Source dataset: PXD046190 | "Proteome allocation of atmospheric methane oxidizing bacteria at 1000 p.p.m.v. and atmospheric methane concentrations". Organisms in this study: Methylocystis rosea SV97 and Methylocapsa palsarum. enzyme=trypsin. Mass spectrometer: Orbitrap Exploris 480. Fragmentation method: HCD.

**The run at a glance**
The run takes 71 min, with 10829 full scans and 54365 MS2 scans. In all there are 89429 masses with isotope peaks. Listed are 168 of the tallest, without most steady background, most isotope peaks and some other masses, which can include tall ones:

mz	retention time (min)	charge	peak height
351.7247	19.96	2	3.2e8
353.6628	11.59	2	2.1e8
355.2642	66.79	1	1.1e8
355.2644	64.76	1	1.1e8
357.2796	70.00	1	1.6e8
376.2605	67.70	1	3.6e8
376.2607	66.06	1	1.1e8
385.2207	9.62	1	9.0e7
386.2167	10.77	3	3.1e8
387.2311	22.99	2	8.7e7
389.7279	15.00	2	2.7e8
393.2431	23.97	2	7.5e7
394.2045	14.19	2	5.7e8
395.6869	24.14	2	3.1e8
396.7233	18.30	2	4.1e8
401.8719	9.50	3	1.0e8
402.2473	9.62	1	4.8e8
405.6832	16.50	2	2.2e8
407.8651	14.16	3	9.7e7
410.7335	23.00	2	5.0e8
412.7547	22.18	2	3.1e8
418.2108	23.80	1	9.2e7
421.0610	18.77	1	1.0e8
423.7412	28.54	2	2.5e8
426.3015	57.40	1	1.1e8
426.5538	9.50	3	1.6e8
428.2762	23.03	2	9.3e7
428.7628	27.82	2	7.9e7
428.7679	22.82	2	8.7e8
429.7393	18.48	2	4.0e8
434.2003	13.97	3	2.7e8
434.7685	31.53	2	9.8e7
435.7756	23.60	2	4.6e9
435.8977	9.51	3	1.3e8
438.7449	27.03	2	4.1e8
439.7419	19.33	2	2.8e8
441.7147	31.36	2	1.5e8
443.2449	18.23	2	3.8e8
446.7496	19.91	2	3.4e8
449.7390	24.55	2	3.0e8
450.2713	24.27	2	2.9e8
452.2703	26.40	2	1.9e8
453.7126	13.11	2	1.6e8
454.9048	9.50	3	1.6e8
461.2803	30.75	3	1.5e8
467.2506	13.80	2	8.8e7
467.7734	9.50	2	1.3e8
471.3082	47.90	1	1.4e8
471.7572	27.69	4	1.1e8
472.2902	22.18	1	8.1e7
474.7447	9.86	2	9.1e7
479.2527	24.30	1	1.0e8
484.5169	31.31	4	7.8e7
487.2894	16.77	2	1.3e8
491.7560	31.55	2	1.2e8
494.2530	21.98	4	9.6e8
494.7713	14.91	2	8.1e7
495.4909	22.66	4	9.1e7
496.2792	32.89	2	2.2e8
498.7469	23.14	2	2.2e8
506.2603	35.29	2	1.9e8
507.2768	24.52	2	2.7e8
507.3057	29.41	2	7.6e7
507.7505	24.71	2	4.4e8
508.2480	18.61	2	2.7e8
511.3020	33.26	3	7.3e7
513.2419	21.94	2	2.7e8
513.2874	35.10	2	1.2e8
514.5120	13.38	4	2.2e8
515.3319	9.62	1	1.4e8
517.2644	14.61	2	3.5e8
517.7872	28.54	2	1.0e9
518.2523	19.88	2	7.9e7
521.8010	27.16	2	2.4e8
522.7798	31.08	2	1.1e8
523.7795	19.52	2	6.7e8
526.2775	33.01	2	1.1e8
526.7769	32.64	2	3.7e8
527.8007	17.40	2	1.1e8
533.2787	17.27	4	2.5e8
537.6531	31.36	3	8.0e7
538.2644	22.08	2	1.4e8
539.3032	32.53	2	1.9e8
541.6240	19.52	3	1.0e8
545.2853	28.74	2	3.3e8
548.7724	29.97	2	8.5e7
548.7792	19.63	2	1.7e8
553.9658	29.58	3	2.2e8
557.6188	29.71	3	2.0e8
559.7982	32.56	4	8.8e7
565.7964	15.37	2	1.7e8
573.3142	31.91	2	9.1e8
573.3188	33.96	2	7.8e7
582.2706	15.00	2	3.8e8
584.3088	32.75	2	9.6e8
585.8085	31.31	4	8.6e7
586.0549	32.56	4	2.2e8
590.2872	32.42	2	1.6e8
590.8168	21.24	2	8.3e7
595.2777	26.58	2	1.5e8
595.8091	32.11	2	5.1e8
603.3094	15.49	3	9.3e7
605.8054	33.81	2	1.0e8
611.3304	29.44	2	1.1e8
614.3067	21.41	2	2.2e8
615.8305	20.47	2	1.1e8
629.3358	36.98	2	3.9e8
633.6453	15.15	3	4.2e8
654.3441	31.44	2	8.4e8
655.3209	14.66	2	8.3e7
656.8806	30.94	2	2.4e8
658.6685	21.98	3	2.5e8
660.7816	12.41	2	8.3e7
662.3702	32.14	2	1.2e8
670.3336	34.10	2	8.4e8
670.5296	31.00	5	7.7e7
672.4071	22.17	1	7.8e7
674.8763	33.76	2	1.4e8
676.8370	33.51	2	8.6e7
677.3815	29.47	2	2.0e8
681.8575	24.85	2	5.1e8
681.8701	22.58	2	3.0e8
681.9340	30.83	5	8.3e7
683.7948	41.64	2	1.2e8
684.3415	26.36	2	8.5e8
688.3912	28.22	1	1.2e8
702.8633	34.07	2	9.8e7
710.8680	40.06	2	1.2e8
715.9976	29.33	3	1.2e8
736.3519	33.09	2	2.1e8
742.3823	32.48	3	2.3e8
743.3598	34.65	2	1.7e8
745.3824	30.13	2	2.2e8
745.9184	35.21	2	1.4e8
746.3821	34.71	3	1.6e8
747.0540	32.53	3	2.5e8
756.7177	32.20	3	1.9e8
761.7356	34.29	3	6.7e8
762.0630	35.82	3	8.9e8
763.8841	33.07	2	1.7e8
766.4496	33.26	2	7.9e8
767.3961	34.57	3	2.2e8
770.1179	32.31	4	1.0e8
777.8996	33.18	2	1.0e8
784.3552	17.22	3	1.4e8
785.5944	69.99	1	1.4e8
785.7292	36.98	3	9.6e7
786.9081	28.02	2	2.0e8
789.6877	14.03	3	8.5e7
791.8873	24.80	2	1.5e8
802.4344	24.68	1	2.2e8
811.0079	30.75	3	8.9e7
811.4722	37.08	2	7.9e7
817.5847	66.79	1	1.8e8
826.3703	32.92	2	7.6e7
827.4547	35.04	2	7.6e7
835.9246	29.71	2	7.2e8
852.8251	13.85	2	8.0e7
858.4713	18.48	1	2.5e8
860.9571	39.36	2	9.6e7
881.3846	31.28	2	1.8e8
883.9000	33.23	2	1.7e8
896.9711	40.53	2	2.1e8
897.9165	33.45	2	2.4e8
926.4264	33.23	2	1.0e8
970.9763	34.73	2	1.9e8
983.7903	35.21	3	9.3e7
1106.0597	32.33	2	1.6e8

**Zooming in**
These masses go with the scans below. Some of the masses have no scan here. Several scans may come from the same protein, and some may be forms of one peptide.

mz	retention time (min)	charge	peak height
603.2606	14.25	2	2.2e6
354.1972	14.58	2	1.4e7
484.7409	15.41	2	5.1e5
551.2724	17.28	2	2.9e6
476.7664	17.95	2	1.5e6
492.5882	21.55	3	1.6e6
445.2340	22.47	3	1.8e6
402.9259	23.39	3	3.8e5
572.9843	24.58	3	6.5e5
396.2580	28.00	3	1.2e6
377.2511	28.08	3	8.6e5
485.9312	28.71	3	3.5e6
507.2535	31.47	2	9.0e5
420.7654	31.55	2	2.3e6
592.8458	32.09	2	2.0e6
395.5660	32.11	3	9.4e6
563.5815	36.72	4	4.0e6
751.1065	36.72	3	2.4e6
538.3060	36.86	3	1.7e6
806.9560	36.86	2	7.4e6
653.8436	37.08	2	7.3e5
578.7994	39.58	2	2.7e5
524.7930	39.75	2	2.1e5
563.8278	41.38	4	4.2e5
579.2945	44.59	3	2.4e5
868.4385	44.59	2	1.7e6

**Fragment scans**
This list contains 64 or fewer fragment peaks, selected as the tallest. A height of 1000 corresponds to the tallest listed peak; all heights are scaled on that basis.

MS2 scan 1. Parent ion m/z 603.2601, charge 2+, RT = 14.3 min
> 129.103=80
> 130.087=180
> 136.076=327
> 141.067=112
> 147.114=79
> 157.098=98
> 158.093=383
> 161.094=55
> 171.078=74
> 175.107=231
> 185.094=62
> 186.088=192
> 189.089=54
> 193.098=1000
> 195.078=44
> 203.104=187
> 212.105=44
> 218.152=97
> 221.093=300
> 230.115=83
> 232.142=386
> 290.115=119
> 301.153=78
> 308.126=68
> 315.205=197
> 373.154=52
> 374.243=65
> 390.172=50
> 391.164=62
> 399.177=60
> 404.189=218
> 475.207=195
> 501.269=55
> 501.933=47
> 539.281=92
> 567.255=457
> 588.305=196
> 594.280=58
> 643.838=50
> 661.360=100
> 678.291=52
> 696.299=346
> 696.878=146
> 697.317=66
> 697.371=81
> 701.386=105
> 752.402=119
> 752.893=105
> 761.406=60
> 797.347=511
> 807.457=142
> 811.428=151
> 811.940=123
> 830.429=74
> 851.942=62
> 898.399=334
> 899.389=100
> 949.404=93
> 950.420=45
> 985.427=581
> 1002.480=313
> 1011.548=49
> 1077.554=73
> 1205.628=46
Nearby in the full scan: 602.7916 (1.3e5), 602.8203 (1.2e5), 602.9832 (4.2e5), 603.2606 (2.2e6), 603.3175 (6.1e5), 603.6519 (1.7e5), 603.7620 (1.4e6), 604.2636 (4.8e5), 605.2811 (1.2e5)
Interpreted peaks: {"y2": 232.142, "y4": 404.189, "y5": 567.255, "y6": 696.299, "y7": 797.347, "y7²⁺": 399.177, "y8": 898.399, "y9": 985.427, "b2": 221.093, "b3": 308.126, "y1-NH3": 158.093, "y6-H2O": 678.291, "y7-H2O²⁺": 390.172, "b3-H2O": 290.115, "b4-H2O": 391.164, "a2": 193.098, "ST-CO internal": 161.094, "ST-H2O internal": 171.078, "TT-CO internal": 175.107, "TT-H2O internal": 185.094, "ST internal": 189.089, "TT internal": 203.104, "imm(Y)": 136.076}
Peptide matches:
1) GYSTTEYGN(+0.98)GR, 0.99

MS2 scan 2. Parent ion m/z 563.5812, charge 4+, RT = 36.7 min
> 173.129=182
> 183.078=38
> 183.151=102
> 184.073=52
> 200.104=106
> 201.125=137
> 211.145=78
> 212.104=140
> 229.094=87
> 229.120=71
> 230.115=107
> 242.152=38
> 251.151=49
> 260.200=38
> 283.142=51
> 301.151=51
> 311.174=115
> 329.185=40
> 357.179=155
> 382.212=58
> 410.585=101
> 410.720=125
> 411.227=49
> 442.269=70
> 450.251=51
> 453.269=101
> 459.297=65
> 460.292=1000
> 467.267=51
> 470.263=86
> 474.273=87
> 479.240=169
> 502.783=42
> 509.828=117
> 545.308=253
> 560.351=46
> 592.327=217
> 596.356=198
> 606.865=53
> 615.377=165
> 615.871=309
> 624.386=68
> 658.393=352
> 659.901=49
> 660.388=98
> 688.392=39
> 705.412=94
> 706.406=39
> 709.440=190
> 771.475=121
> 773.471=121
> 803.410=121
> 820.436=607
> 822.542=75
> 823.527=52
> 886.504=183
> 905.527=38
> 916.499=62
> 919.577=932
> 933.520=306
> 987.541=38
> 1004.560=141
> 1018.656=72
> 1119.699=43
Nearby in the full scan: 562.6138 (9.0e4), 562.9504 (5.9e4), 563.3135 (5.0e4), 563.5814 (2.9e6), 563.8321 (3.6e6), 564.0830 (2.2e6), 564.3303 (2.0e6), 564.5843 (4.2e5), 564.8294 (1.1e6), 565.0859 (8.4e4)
Interpreted peaks: {"y2": 260.200, "y4": 459.297, "y5": 596.356, "y6": 709.440, "y8": 919.577, "y8²⁺": 460.292, "y9": 1018.656, "y9²⁺": 509.828, "y10": 1119.699, "y10²⁺": 560.351, "y11²⁺": 624.386, "y12²⁺": 659.901, "b2": 229.094, "b4": 479.240, "b5": 592.327, "b6": 705.412, "b7": 820.436, "b7²⁺": 410.720, "b8": 933.520, "b8²⁺": 467.267, "b9": 1004.560, "b9²⁺": 502.783, "y4-NH3": 442.269, "y11-H2O²⁺": 615.377, "y11-NH3²⁺": 615.871, "b6-NH3": 688.392, "b7-NH3": 803.410, "b8-NH3": 916.499, "b9-NH3": 987.541, "a8": 905.527, "TV-CO internal": 173.129, "PL-CO internal": 183.151, "AQ internal": 200.104, "TV internal": 201.125, "PL internal": 211.145, "QT-H2O internal": 212.104, "ID internal": 229.120, "QT internal": 230.115, "IH internal": 251.151, "AQT-H2O internal": 283.142, "AQT internal": 301.151, "QTV-H2O internal": 311.174, "QTV internal": 329.185, "LHQA internal": 450.251, "PLLHQA internal": 660.388}
Peptide matches:
1) NNIHIIDLAQTVPLLHQALK, 0.99

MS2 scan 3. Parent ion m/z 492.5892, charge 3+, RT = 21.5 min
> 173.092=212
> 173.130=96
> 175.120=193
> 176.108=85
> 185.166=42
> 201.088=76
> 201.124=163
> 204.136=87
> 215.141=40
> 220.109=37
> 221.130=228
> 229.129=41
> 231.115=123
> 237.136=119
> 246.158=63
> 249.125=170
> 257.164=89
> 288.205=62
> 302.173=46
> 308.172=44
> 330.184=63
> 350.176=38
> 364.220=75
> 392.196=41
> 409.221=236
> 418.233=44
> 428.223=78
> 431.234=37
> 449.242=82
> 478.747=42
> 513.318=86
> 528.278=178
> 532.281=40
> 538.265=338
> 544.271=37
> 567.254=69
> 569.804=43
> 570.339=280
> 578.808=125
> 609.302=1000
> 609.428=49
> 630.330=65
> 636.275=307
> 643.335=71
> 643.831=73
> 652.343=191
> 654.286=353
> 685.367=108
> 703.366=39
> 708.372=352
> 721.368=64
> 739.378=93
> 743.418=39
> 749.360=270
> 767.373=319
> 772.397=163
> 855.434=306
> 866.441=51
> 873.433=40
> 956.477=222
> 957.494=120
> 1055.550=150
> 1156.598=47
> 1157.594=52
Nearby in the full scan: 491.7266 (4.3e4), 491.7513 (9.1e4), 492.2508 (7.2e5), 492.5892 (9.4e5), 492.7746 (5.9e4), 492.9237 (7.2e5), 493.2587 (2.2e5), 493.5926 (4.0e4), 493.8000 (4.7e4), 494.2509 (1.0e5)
Interpreted peaks: {"y1": 175.120, "y2": 246.158, "y3": 409.221, "y4": 538.265, "y5": 609.302, "y6": 708.372, "b2": 237.136, "b3": 308.172, "b6": 567.254, "b7": 654.286, "b8": 767.373, "b9": 866.441, "y2-NH3": 229.129, "y3-NH3": 392.196, "b7-H2O": 636.275, "b8-H2O": 749.360, "a8": 739.378, "AE-CO internal": 173.092, "SL-CO internal": 173.130, "AE internal": 201.088, "SL internal": 201.124}
Peptide matches:
1) VHASDGSLVAEYAR with an M+1 precursor, 0.90

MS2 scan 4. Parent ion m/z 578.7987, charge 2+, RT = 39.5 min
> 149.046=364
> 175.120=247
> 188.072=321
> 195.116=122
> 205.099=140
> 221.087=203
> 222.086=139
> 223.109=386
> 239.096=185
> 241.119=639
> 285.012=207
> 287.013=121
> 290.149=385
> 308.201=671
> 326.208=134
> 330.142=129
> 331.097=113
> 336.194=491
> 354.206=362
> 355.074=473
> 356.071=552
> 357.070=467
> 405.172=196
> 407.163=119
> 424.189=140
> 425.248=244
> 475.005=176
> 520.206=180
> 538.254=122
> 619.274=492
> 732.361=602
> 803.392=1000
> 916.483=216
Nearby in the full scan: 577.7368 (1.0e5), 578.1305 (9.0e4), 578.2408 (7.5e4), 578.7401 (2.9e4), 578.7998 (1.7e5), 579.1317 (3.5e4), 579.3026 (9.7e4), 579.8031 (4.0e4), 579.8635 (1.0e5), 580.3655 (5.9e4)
Interpreted peaks: {"y1": 175.120, "y2": 290.149, "y3": 405.172, "y4": 520.206, "y5": 619.274, "y6": 732.361, "y7": 803.392, "y8": 916.483, "b2": 241.119, "b3": 354.206, "b4": 425.248, "b2-H2O": 223.109, "b3-H2O": 336.194, "a3": 326.208}
Peptide matches:
1) (+42.01)-PTIALVDDDR, 0.99

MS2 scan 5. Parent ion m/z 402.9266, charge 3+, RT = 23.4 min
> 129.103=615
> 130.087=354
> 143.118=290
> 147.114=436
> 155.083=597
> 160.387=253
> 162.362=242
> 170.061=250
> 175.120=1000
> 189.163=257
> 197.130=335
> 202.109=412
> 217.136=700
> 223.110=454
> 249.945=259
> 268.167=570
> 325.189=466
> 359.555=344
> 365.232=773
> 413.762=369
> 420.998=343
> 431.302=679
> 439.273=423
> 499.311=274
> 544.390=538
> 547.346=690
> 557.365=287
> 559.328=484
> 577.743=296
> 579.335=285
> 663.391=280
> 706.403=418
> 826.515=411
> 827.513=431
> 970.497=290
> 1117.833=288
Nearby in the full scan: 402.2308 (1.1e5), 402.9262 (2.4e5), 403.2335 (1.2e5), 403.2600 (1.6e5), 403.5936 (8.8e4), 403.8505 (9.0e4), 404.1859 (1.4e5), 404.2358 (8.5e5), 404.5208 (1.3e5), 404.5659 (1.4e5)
Interpreted peaks: {"y1": 147.114, "y3": 431.302, "y4": 544.390, "y7": 826.515, "y7²⁺": 413.762, "y10²⁺": 547.346, "y10³⁺": 365.232, "b3": 268.167, "b7": 663.391, "y1-H2O": 129.103, "y1-NH3": 130.087, "PGIG internal": 325.189, "y7 isotope": 827.513}
Peptide matches:
1) LPGIGPQIVK(+57.02)K, 0.75

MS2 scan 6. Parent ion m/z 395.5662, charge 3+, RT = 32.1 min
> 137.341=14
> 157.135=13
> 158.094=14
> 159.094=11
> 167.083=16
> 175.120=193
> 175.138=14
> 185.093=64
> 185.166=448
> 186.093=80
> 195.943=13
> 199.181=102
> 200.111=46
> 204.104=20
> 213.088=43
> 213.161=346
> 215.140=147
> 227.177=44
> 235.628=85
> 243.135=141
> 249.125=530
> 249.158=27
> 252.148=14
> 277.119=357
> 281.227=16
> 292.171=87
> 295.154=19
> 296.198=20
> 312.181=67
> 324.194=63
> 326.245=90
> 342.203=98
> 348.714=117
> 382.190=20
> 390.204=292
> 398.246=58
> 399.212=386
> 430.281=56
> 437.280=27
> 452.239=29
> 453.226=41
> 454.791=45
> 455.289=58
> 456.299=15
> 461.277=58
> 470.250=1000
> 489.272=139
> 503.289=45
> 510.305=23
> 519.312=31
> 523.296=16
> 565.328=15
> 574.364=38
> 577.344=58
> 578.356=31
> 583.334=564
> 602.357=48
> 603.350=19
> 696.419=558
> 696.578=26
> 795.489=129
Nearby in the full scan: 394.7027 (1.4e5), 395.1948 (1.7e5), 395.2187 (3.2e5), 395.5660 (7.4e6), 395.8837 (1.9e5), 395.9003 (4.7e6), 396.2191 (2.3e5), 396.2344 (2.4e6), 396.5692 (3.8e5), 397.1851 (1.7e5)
Interpreted peaks: {"y1": 175.120, "y2": 312.181, "y3": 399.212, "y3²⁺": 200.111, "y4": 470.250, "y4²⁺": 235.628, "y5": 583.334, "y5²⁺": 292.171, "y6": 696.419, "y6²⁺": 348.714, "y7": 795.489, "y7²⁺": 398.246, "y8²⁺": 454.791, "y9²⁺": 519.312, "b2": 277.119, "b3": 390.204, "b4": 489.272, "b5": 602.357, "y1-NH3": 158.094, "y2-NH3": 295.154, "y4-H2O": 452.239, "y4-NH3": 453.226, "y5-H2O": 565.328, "y9-H2O²⁺": 510.305, "a2": 249.125, "a4": 461.277, "a5": 574.364, "LV-CO internal": 185.166, "LL-CO internal": 199.181, "LV internal": 213.161, "EL-CO internal": 215.140, "LL internal": 227.177, "EL internal": 243.135, "ELV-H2O internal": 324.194, "LVL internal": 326.245, "ELV internal": 342.203, "ELVL internal": 455.289}
Peptide matches:
1) FELVLLASHR, 0.99

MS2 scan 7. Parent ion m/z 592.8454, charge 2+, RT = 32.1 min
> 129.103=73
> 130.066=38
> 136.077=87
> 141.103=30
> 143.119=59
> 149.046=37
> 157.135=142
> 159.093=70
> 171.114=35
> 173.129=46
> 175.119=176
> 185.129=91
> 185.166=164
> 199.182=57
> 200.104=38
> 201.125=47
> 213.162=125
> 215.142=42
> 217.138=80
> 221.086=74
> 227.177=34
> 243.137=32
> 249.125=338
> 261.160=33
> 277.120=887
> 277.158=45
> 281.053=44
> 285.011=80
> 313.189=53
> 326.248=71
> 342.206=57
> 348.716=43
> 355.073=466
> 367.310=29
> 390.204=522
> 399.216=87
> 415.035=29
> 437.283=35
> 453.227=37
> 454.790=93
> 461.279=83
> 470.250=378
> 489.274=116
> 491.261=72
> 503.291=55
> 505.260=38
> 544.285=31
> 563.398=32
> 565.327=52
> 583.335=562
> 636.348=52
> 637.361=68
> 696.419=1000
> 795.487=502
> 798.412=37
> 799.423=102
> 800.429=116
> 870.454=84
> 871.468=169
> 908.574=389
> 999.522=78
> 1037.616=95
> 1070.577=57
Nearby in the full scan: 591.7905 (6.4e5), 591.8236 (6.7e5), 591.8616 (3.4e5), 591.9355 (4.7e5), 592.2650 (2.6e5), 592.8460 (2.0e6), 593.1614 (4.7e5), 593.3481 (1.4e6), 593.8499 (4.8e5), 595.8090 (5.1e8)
Same neutral mass as scan 6, at another charge and at about the same time. Recurring here: that scan's y1, y3, y4, y5, y6, y6²⁺, y7 and y8²⁺.
Interpreted peaks: {"y1": 175.119, "y3": 399.216, "y4": 470.250, "y5": 583.335, "y6": 696.419, "y6²⁺": 348.716, "y7": 795.487, "y8": 908.574, "y8²⁺": 454.790, "y9": 1037.616, "b2": 277.120, "b3": 390.204, "b4": 489.274, "y4-NH3": 453.227, "y5-H2O": 565.327, "a2": 249.125, "a4": 461.279, "LA-CO internal": 157.135, "LA internal": 185.129, "LV-CO internal": 185.166, "LL-CO internal": 199.182, "LV internal": 213.162, "EL-CO internal": 215.142, "LL internal": 227.177, "EL internal": 243.137, "LVL internal": 326.248, "ELV internal": 342.206}
Peptide matches:
1) FELVLLASHR, 0.99

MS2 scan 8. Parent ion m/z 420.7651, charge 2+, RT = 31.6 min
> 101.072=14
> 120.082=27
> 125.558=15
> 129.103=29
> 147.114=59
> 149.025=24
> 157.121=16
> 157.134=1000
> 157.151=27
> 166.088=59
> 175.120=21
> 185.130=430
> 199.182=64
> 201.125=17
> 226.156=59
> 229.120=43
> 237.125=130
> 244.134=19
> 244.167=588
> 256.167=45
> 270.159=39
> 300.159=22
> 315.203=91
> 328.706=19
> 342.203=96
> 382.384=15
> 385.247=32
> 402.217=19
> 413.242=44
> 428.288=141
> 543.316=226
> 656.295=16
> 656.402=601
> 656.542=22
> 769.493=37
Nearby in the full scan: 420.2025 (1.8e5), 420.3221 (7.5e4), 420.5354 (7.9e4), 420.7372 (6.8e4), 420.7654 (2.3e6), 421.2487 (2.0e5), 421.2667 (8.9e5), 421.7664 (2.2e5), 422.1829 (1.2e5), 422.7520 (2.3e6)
Interpreted peaks: {"y1": 147.114, "y2": 244.167, "y3": 315.203, "y4": 428.288, "y5": 543.316, "y6": 656.402, "y6²⁺": 328.706, "y7": 769.493, "y7²⁺": 385.247, "b2": 185.130, "b4": 413.242, "y1-H2O": 129.103, "y2-H2O": 226.156, "a2": 157.134, "LD-CO internal": 201.125, "LD internal": 229.120, "DLA internal": 300.159, "LLD internal": 342.203}
Peptide matches:
1) ALLDLAPK, 0.99

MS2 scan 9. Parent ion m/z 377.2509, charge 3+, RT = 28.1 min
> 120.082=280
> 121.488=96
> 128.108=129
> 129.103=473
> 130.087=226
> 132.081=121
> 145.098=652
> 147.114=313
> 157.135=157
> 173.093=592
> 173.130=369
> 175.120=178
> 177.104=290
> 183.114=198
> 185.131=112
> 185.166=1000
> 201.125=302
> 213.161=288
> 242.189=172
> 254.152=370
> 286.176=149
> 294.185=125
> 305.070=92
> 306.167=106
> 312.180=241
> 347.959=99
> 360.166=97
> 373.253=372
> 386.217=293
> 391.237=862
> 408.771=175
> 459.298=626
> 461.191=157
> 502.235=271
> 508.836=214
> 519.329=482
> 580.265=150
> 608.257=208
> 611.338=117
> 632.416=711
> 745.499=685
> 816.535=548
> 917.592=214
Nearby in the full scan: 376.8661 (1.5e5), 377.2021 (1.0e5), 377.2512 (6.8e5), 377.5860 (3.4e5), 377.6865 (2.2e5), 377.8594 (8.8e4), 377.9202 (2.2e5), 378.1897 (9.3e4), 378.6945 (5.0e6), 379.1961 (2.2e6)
Interpreted peaks: {"y1": 147.114, "y2": 294.185, "y3": 391.237, "y4": 519.329, "y5": 632.416, "y6": 745.499, "y6²⁺": 373.253, "y7": 816.535, "y7²⁺": 408.771, "y8": 917.592, "y8²⁺": 459.298, "y9²⁺": 508.836, "b2": 213.161, "y1-H2O": 129.103, "y1-NH3": 130.087, "a2": 185.166, "TA-CO internal": 145.098, "AI-CO internal": 157.135, "TA internal": 173.093, "VT-CO internal": 173.130, "VT-H2O internal": 183.114, "AI internal": 185.131, "VT internal": 201.125, "IK internal": 242.189, "TAI internal": 286.176, "imm(F)": 120.082}
Peptide matches:
1) IVTAIIKPFK, 0.99

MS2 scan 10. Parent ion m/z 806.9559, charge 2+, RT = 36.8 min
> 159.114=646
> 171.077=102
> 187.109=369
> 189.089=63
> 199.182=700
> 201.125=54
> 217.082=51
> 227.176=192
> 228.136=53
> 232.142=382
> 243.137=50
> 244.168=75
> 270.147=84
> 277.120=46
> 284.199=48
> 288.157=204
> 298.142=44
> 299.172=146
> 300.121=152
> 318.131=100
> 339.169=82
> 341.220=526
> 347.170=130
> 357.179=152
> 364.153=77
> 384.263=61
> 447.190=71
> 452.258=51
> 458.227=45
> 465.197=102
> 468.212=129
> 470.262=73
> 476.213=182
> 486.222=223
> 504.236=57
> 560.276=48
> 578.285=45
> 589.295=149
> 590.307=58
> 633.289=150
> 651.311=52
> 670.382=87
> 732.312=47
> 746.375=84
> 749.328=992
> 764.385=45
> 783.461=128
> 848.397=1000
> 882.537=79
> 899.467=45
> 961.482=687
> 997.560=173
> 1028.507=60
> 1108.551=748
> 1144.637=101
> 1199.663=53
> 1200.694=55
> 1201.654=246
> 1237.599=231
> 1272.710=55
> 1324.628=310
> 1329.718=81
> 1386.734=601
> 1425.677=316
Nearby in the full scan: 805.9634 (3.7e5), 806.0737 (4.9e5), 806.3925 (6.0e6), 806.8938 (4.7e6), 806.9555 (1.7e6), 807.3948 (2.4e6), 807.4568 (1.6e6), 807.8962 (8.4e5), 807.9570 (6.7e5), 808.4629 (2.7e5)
Interpreted peaks: {"y2": 244.168, "y4": 470.262, "y6": 670.382, "y7": 783.461, "y8": 882.537, "y9": 997.560, "y10": 1144.637, "y11": 1201.654, "y13": 1329.718, "y14": 1386.734, "b2": 227.176, "b3": 284.199, "b4": 341.220, "y4-H2O": 452.258, "a2": 199.182, "IGG internal": 228.136, "IGGA internal": 299.172}
Peptide matches:
1) IIGGAGFDVLTVEPPK, 0.99

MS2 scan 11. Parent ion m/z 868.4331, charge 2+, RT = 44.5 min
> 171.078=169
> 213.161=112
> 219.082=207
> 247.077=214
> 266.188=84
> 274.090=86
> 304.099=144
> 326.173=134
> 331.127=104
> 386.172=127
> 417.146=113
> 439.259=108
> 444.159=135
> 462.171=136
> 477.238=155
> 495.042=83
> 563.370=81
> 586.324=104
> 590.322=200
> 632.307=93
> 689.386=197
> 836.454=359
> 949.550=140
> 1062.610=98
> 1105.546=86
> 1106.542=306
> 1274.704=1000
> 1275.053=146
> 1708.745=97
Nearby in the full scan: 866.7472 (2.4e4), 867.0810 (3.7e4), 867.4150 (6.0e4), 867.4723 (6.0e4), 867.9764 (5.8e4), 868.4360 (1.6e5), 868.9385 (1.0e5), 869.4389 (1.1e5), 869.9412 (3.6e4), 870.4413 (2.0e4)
Interpreted peaks: {"y4": 477.238, "y5": 590.322, "y6": 689.386, "y7": 836.454, "y8": 949.550, "y9": 1062.610, "y11": 1274.704, "b2": 247.077, "b3": 304.099, "b5": 462.171, "b5-H2O": 444.159, "a2": 219.082, "VI internal": 213.161, "PDL internal": 326.173, "DTN internal": 331.127, "PDLI internal": 439.259}
Peptide matches:
1) DMGGTPDLIFVIDTNK, 0.99

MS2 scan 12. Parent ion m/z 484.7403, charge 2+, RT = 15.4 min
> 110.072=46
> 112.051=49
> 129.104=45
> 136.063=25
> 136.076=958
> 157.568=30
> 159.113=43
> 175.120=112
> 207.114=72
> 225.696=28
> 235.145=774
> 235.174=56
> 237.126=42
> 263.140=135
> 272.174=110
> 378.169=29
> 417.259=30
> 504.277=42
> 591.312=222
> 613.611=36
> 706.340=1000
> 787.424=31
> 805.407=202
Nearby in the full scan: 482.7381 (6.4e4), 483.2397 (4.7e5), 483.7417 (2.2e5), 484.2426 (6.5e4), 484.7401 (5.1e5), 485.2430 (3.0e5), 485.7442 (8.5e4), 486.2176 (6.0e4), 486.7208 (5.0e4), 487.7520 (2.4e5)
Interpreted peaks: {"y1": 175.120, "y4": 504.277, "y5": 591.312, "y6": 706.340, "y7": 805.407, "b2": 263.140, "b3": 378.169, "a2": 235.145, "imm(Y)": 136.076}
Peptide matches:
1) YVDSSLER, 0.98

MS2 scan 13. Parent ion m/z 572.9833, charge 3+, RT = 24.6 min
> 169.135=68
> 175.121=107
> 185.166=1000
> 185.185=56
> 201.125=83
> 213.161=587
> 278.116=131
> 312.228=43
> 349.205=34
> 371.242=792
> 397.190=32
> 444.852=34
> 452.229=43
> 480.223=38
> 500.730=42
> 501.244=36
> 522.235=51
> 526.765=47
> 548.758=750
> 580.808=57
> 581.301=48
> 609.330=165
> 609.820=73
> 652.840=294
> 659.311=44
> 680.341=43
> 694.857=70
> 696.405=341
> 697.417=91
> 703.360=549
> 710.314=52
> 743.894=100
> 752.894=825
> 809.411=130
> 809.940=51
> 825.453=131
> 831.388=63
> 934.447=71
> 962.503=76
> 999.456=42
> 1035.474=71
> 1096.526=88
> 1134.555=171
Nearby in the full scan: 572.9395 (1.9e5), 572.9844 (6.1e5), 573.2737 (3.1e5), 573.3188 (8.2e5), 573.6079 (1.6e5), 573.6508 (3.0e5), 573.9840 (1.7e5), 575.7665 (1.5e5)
Interpreted peaks: {"y1": 175.121, "y3": 371.242, "y6": 696.405, "y7": 825.453, "y8": 962.503, "y10²⁺": 580.808, "y12²⁺": 652.840, "y13²⁺": 703.360, "y14²⁺": 752.894, "b2": 213.161, "b3": 312.228, "y13-NH3²⁺": 694.857, "y14-H2O²⁺": 743.894, "a2": 185.166, "VT internal": 201.125}
Peptide matches:
1) VIVTSGPTHEPIDPVR, 0.99

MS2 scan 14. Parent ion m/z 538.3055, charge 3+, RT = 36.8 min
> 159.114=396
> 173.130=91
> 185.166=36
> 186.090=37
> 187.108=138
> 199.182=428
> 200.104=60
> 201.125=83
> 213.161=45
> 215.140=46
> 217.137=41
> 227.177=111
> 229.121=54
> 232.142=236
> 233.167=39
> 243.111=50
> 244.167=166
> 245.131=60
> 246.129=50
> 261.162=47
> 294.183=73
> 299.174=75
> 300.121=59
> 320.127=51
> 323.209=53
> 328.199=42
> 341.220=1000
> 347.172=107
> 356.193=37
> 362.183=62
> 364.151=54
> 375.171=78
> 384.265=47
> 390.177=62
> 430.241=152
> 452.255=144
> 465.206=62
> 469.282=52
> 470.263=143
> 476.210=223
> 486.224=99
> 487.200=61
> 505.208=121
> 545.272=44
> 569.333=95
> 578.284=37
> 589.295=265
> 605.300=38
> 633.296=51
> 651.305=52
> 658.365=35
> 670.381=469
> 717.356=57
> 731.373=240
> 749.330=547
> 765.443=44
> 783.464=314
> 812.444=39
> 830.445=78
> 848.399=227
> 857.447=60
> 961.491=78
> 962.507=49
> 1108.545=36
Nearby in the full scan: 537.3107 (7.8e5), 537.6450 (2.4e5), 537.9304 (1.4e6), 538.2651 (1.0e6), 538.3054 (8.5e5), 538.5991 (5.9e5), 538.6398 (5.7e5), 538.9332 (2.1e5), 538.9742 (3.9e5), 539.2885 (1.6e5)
Same neutral mass as scan 10, at another charge and at about the same time. The peaks in common include that scan's b2, b4, y2, y4, y6 and y7.
Interpreted peaks: {"y2": 244.167, "y4": 470.263, "y5": 569.333, "y6": 670.381, "y7": 783.464, "b2": 227.177, "b4": 341.220, "b6": 469.282, "b8": 731.373, "b9": 830.445, "y4-H2O": 452.255, "b4-H2O": 323.209, "a2": 199.182, "TV-CO internal": 173.130, "VL-CO internal": 185.166, "GGA internal": 186.090, "TV internal": 201.125, "VL internal": 213.161, "LT internal": 215.140, "VE internal": 229.121, "GGAG internal": 243.111, "IGGA internal": 299.174, "GFD internal": 320.127}
Peptide matches:
1) IIGGAGFDVLTVEPPK, 0.99

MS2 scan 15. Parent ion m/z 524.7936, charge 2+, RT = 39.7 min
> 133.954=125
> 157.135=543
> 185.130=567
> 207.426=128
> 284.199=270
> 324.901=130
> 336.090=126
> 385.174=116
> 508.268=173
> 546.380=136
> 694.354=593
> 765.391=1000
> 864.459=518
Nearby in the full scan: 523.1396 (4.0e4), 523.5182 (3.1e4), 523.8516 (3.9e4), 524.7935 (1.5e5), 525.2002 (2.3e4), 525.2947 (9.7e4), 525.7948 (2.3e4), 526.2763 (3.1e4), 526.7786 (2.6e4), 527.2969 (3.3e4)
Interpreted peaks: {"y3": 508.268, "y4": 694.354, "y5": 765.391, "y6": 864.459, "b2": 185.130, "b3": 284.199, "a2": 157.135}
Peptide matches:
1) ALVAWFWR, 0.98

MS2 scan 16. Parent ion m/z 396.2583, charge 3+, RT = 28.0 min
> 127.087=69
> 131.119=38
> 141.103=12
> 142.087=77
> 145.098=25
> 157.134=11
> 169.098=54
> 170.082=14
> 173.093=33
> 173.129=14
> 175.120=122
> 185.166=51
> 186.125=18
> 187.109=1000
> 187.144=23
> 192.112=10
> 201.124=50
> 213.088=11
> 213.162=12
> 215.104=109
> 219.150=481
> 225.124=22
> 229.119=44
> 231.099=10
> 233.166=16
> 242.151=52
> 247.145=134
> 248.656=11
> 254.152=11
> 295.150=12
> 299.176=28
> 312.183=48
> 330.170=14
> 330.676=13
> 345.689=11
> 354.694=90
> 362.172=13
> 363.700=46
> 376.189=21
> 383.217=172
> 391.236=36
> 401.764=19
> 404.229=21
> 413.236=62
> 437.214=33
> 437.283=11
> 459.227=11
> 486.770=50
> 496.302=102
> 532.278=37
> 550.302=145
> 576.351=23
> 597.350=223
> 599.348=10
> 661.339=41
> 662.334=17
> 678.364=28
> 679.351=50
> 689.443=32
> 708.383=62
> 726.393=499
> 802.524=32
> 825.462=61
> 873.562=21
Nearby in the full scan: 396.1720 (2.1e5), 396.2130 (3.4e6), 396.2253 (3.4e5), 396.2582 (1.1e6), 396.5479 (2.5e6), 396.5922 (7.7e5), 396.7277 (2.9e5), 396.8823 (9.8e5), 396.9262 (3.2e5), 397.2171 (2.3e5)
Interpreted peaks: {"y3": 391.236, "y4": 576.351, "y5": 689.443, "y6": 802.524, "y6²⁺": 401.764, "y7": 873.562, "y7²⁺": 437.283, "b2": 213.162, "a2": 185.166}
Peptide matches:
1) IVTAIIK(+57.02)PFK, 0.35

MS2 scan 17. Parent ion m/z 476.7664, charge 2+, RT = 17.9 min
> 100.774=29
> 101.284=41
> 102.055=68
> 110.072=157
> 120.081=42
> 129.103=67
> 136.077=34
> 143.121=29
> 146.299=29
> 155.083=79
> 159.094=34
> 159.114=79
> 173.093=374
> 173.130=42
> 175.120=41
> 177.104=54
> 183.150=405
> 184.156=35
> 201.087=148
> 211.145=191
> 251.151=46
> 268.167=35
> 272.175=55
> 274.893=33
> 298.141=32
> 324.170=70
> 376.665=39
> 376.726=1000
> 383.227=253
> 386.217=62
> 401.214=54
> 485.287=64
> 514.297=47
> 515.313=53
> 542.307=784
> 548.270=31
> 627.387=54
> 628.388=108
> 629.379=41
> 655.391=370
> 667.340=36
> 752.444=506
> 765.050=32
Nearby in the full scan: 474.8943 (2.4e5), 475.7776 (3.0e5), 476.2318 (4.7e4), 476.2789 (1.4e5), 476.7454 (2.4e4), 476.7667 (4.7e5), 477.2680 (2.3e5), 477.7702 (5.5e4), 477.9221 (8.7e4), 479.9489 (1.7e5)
Interpreted peaks: {"y1": 175.120, "y2": 272.175, "y3": 386.217, "y4": 485.287, "y5": 542.307, "y6": 655.391, "y7": 752.444, "y7²⁺": 376.726, "b2": 201.087, "b3": 298.141, "a2": 173.093, "PL-CO internal": 183.150, "PL internal": 211.145, "PLG internal": 268.167, "imm(E)": 102.055, "PL-CO internal isotope": 184.156}
Peptide matches:
1) AEPLGVNPR, 0.99

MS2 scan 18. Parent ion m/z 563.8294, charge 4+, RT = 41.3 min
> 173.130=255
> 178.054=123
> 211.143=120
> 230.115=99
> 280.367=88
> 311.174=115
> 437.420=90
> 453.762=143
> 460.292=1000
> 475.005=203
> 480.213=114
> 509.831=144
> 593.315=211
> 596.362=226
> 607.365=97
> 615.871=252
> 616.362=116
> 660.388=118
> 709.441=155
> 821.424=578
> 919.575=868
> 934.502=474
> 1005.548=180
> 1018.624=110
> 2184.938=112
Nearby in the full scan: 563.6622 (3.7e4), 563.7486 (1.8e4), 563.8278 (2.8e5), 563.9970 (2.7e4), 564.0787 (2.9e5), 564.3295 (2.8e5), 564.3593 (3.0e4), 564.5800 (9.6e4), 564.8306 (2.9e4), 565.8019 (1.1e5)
Interpreted peaks: {"y5": 596.362, "y6": 709.441, "y8": 919.575, "y8²⁺": 460.292, "y9": 1018.624, "y9²⁺": 509.831, "b4": 480.213, "b5": 593.315, "b7": 821.424, "b8": 934.502, "b9": 1005.548, "y11-NH3²⁺": 615.871, "QT internal": 230.115, "PLLHQA internal": 660.388}
Peptide matches:
1) N(+0.98)NIHIIDLAQTVPLLHQALK, 0.50
2) NN(+0.98)IHIIDLAQTVPLLHQALK, 0.40

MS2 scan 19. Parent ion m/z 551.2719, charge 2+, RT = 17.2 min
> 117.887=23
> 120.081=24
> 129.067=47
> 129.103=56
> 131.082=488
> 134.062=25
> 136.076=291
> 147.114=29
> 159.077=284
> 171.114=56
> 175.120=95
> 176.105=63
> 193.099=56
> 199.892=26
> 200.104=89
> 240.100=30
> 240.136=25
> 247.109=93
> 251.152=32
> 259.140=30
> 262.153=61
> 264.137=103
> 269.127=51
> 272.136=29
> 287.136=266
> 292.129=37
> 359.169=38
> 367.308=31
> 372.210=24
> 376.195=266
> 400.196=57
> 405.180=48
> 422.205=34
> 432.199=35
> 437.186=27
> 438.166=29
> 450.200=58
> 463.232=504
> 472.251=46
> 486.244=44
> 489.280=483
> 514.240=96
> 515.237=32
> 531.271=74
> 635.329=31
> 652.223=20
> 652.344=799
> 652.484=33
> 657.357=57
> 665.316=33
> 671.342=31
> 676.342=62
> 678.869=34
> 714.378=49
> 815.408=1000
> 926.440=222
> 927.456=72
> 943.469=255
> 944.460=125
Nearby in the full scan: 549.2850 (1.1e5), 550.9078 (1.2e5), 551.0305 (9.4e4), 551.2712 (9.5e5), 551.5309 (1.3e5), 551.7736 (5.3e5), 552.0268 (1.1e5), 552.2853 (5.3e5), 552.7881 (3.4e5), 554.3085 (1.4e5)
Interpreted peaks: {"y1": 175.120, "y2": 262.153, "y3": 376.195, "y4": 489.280, "y5": 652.344, "y6": 815.408, "y7": 943.469, "b2": 159.077, "b3": 287.136, "b4": 450.200, "y3-NH3": 359.169, "y4-NH3": 472.251, "y7-NH3": 926.440, "y7-H2O²⁺": 463.232, "b3-H2O": 269.127, "a2": 131.082, "a3": 259.140, "a4": 422.205, "AQ internal": 200.104, "QY-CO internal": 264.137, "QY internal": 292.129, "imm(Y)": 136.076}
Peptide matches:
1) SAQYYINSR, 0.99

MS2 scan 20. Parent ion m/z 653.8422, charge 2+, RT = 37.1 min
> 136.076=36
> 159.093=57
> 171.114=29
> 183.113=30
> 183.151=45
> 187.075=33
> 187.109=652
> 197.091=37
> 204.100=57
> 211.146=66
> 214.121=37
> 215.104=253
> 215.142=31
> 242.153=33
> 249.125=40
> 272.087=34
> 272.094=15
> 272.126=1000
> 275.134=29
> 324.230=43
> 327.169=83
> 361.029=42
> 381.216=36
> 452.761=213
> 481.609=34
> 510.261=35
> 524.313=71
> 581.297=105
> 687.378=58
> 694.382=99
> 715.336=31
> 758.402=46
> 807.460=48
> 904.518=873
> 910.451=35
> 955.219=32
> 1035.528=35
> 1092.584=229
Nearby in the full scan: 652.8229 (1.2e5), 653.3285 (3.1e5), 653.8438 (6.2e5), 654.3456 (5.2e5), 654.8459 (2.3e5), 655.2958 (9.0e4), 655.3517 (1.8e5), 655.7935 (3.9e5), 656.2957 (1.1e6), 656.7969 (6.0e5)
Interpreted peaks: {"y3": 381.216, "y4": 510.261, "y5": 581.297, "y6": 694.382, "y7": 807.460, "y8": 904.518, "y8²⁺": 452.761, "y10": 1092.584, "b2": 215.104, "b3": 272.126, "b2-H2O": 197.091, "a2": 187.109, "PL-CO internal": 183.151, "PL internal": 211.146, "PLI internal": 324.230, "PLIAE internal": 524.313, "PLIAEY internal": 687.378, "imm(Y)": 136.076}
Peptide matches:
1) DVGMPLIAEYAK, 0.99

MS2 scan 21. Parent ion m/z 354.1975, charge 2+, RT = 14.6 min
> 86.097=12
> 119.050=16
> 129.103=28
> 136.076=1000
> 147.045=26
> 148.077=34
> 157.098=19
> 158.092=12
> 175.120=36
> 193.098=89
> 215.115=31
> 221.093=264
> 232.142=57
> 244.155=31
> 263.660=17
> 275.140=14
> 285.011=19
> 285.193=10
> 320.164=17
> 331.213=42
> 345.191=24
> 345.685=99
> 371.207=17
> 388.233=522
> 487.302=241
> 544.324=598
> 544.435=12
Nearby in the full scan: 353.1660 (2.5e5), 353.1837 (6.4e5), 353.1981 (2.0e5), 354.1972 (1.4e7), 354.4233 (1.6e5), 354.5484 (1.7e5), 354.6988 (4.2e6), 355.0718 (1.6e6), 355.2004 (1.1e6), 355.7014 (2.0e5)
Interpreted peaks: {"y1": 175.120, "y2": 232.142, "y3": 331.213, "y4": 388.233, "y5": 487.302, "y5²⁺": 244.155, "y6": 544.324, "b2": 221.093, "b3": 320.164, "y1-NH3": 158.092, "y2-NH3": 215.115, "y4-NH3": 371.207, "a2": 193.098, "precursor-H2O²⁺": 345.191, "precursor-NH3²⁺": 345.685, "GV-CO internal": 129.103, "GV internal": 157.098, "imm(Y)": 136.076}
Peptide matches:
1) YGVGVGR, 0.99

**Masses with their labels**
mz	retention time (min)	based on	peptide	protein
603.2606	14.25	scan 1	GYSTTEYGN(+0.98)GR	rpsH
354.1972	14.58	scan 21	YGVGVGR	Lipoprotein-anchoring transpeptidase ErfK/SrfK (A0A1I4BE27)
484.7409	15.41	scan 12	YVDSSLER	Transglutaminase family protein (A0ABX6EJQ6)
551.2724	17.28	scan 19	SAQYYINSR	rpsB
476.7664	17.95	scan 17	AEPLGVNPR	Penicillin-binding protein 1A (A0A1I3ZSD2)
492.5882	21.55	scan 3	VHASDGSLVAEYAR with an M+1 precursor	Penicillin-binding protein 1A (A0A1I3ZSD2)
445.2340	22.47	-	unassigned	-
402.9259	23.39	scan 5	LPGIGPQIVK(+57.02)K (uncertain)	rpsB, if the peptide is right
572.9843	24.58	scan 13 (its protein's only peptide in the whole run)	VIVTSGPTHEPIDPVR	coaBC (rests on one peptide)
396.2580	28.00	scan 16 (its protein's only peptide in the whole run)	IVTAIIK(+57.02)PFK (only a guess)	Nitrogen regulatory protein P-II (A0A3G8MCG7), if the peptide is right (rests on one peptide)
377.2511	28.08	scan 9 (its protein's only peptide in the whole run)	IVTAIIKPFK	Nitrogen regulatory protein P-II (A0A3G8MCG7) (rests on one peptide)
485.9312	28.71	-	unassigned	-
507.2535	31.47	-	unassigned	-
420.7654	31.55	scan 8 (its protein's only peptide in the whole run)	ALLDLAPK	Copper-translocating P-type ATPase (A0A3G8MED4) (rests on one peptide)
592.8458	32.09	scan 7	FELVLLASHR	rpoZ
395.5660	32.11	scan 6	FELVLLASHR	rpoZ
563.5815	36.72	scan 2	NNIHIIDLAQTVPLLHQALK	rpsB
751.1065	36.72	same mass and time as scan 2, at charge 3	NNIHIIDLAQTVPLLHQALK	rpsB
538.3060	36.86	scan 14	IIGGAGFDVLTVEPPK	D-2-hydroxyacid dehydrogenase (A0ABX6EJZ0)
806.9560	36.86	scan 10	IIGGAGFDVLTVEPPK	D-2-hydroxyacid dehydrogenase (A0ABX6EJZ0)
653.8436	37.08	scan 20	DVGMPLIAEYAK	Penicillin-binding protein 1A (A0A1I3ZSD2)
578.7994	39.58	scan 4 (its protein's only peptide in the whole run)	(+42.01)-PTIALVDDDR	Transcriptional regulatory protein ChvI (A0A3G8M8V6) (rests on one peptide)
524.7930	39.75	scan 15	ALVAWFWR	Transglutaminase family protein (A0ABX6EJQ6)
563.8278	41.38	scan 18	N(+0.98)NIHIIDLAQTVPLLHQALK (site uncertain)	rpsB
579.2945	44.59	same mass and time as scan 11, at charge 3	DMGGTPDLIFVIDTNK	rpsB
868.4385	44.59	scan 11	DMGGTPDLIFVIDTNK	rpsB

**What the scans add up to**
- Scans 2, 11, 18 and 19: 3 peptides of Small ribosomal subunit protein uS2 (rpsB, A0A1I3XUA9). These scans cover residues 38-57, 89-97 and 154-169 of its 339 residues. Scan 5 may belong here too.
- Scans 3, 17 and 20: 3 peptides of Penicillin-binding protein 1A (SAMN05444581_108139, A0A1I3ZSD2). These scans cover residues 54-67, 249-257 and 540-551 of its 803 residues.
- Scans 12 and 15: 2 peptides of Transglutaminase family protein (F7D13_13615, A0ABX6EJQ6, Methylocystis rosea). These scans cover residues 859-866 and 958-965 of its 1102 residues.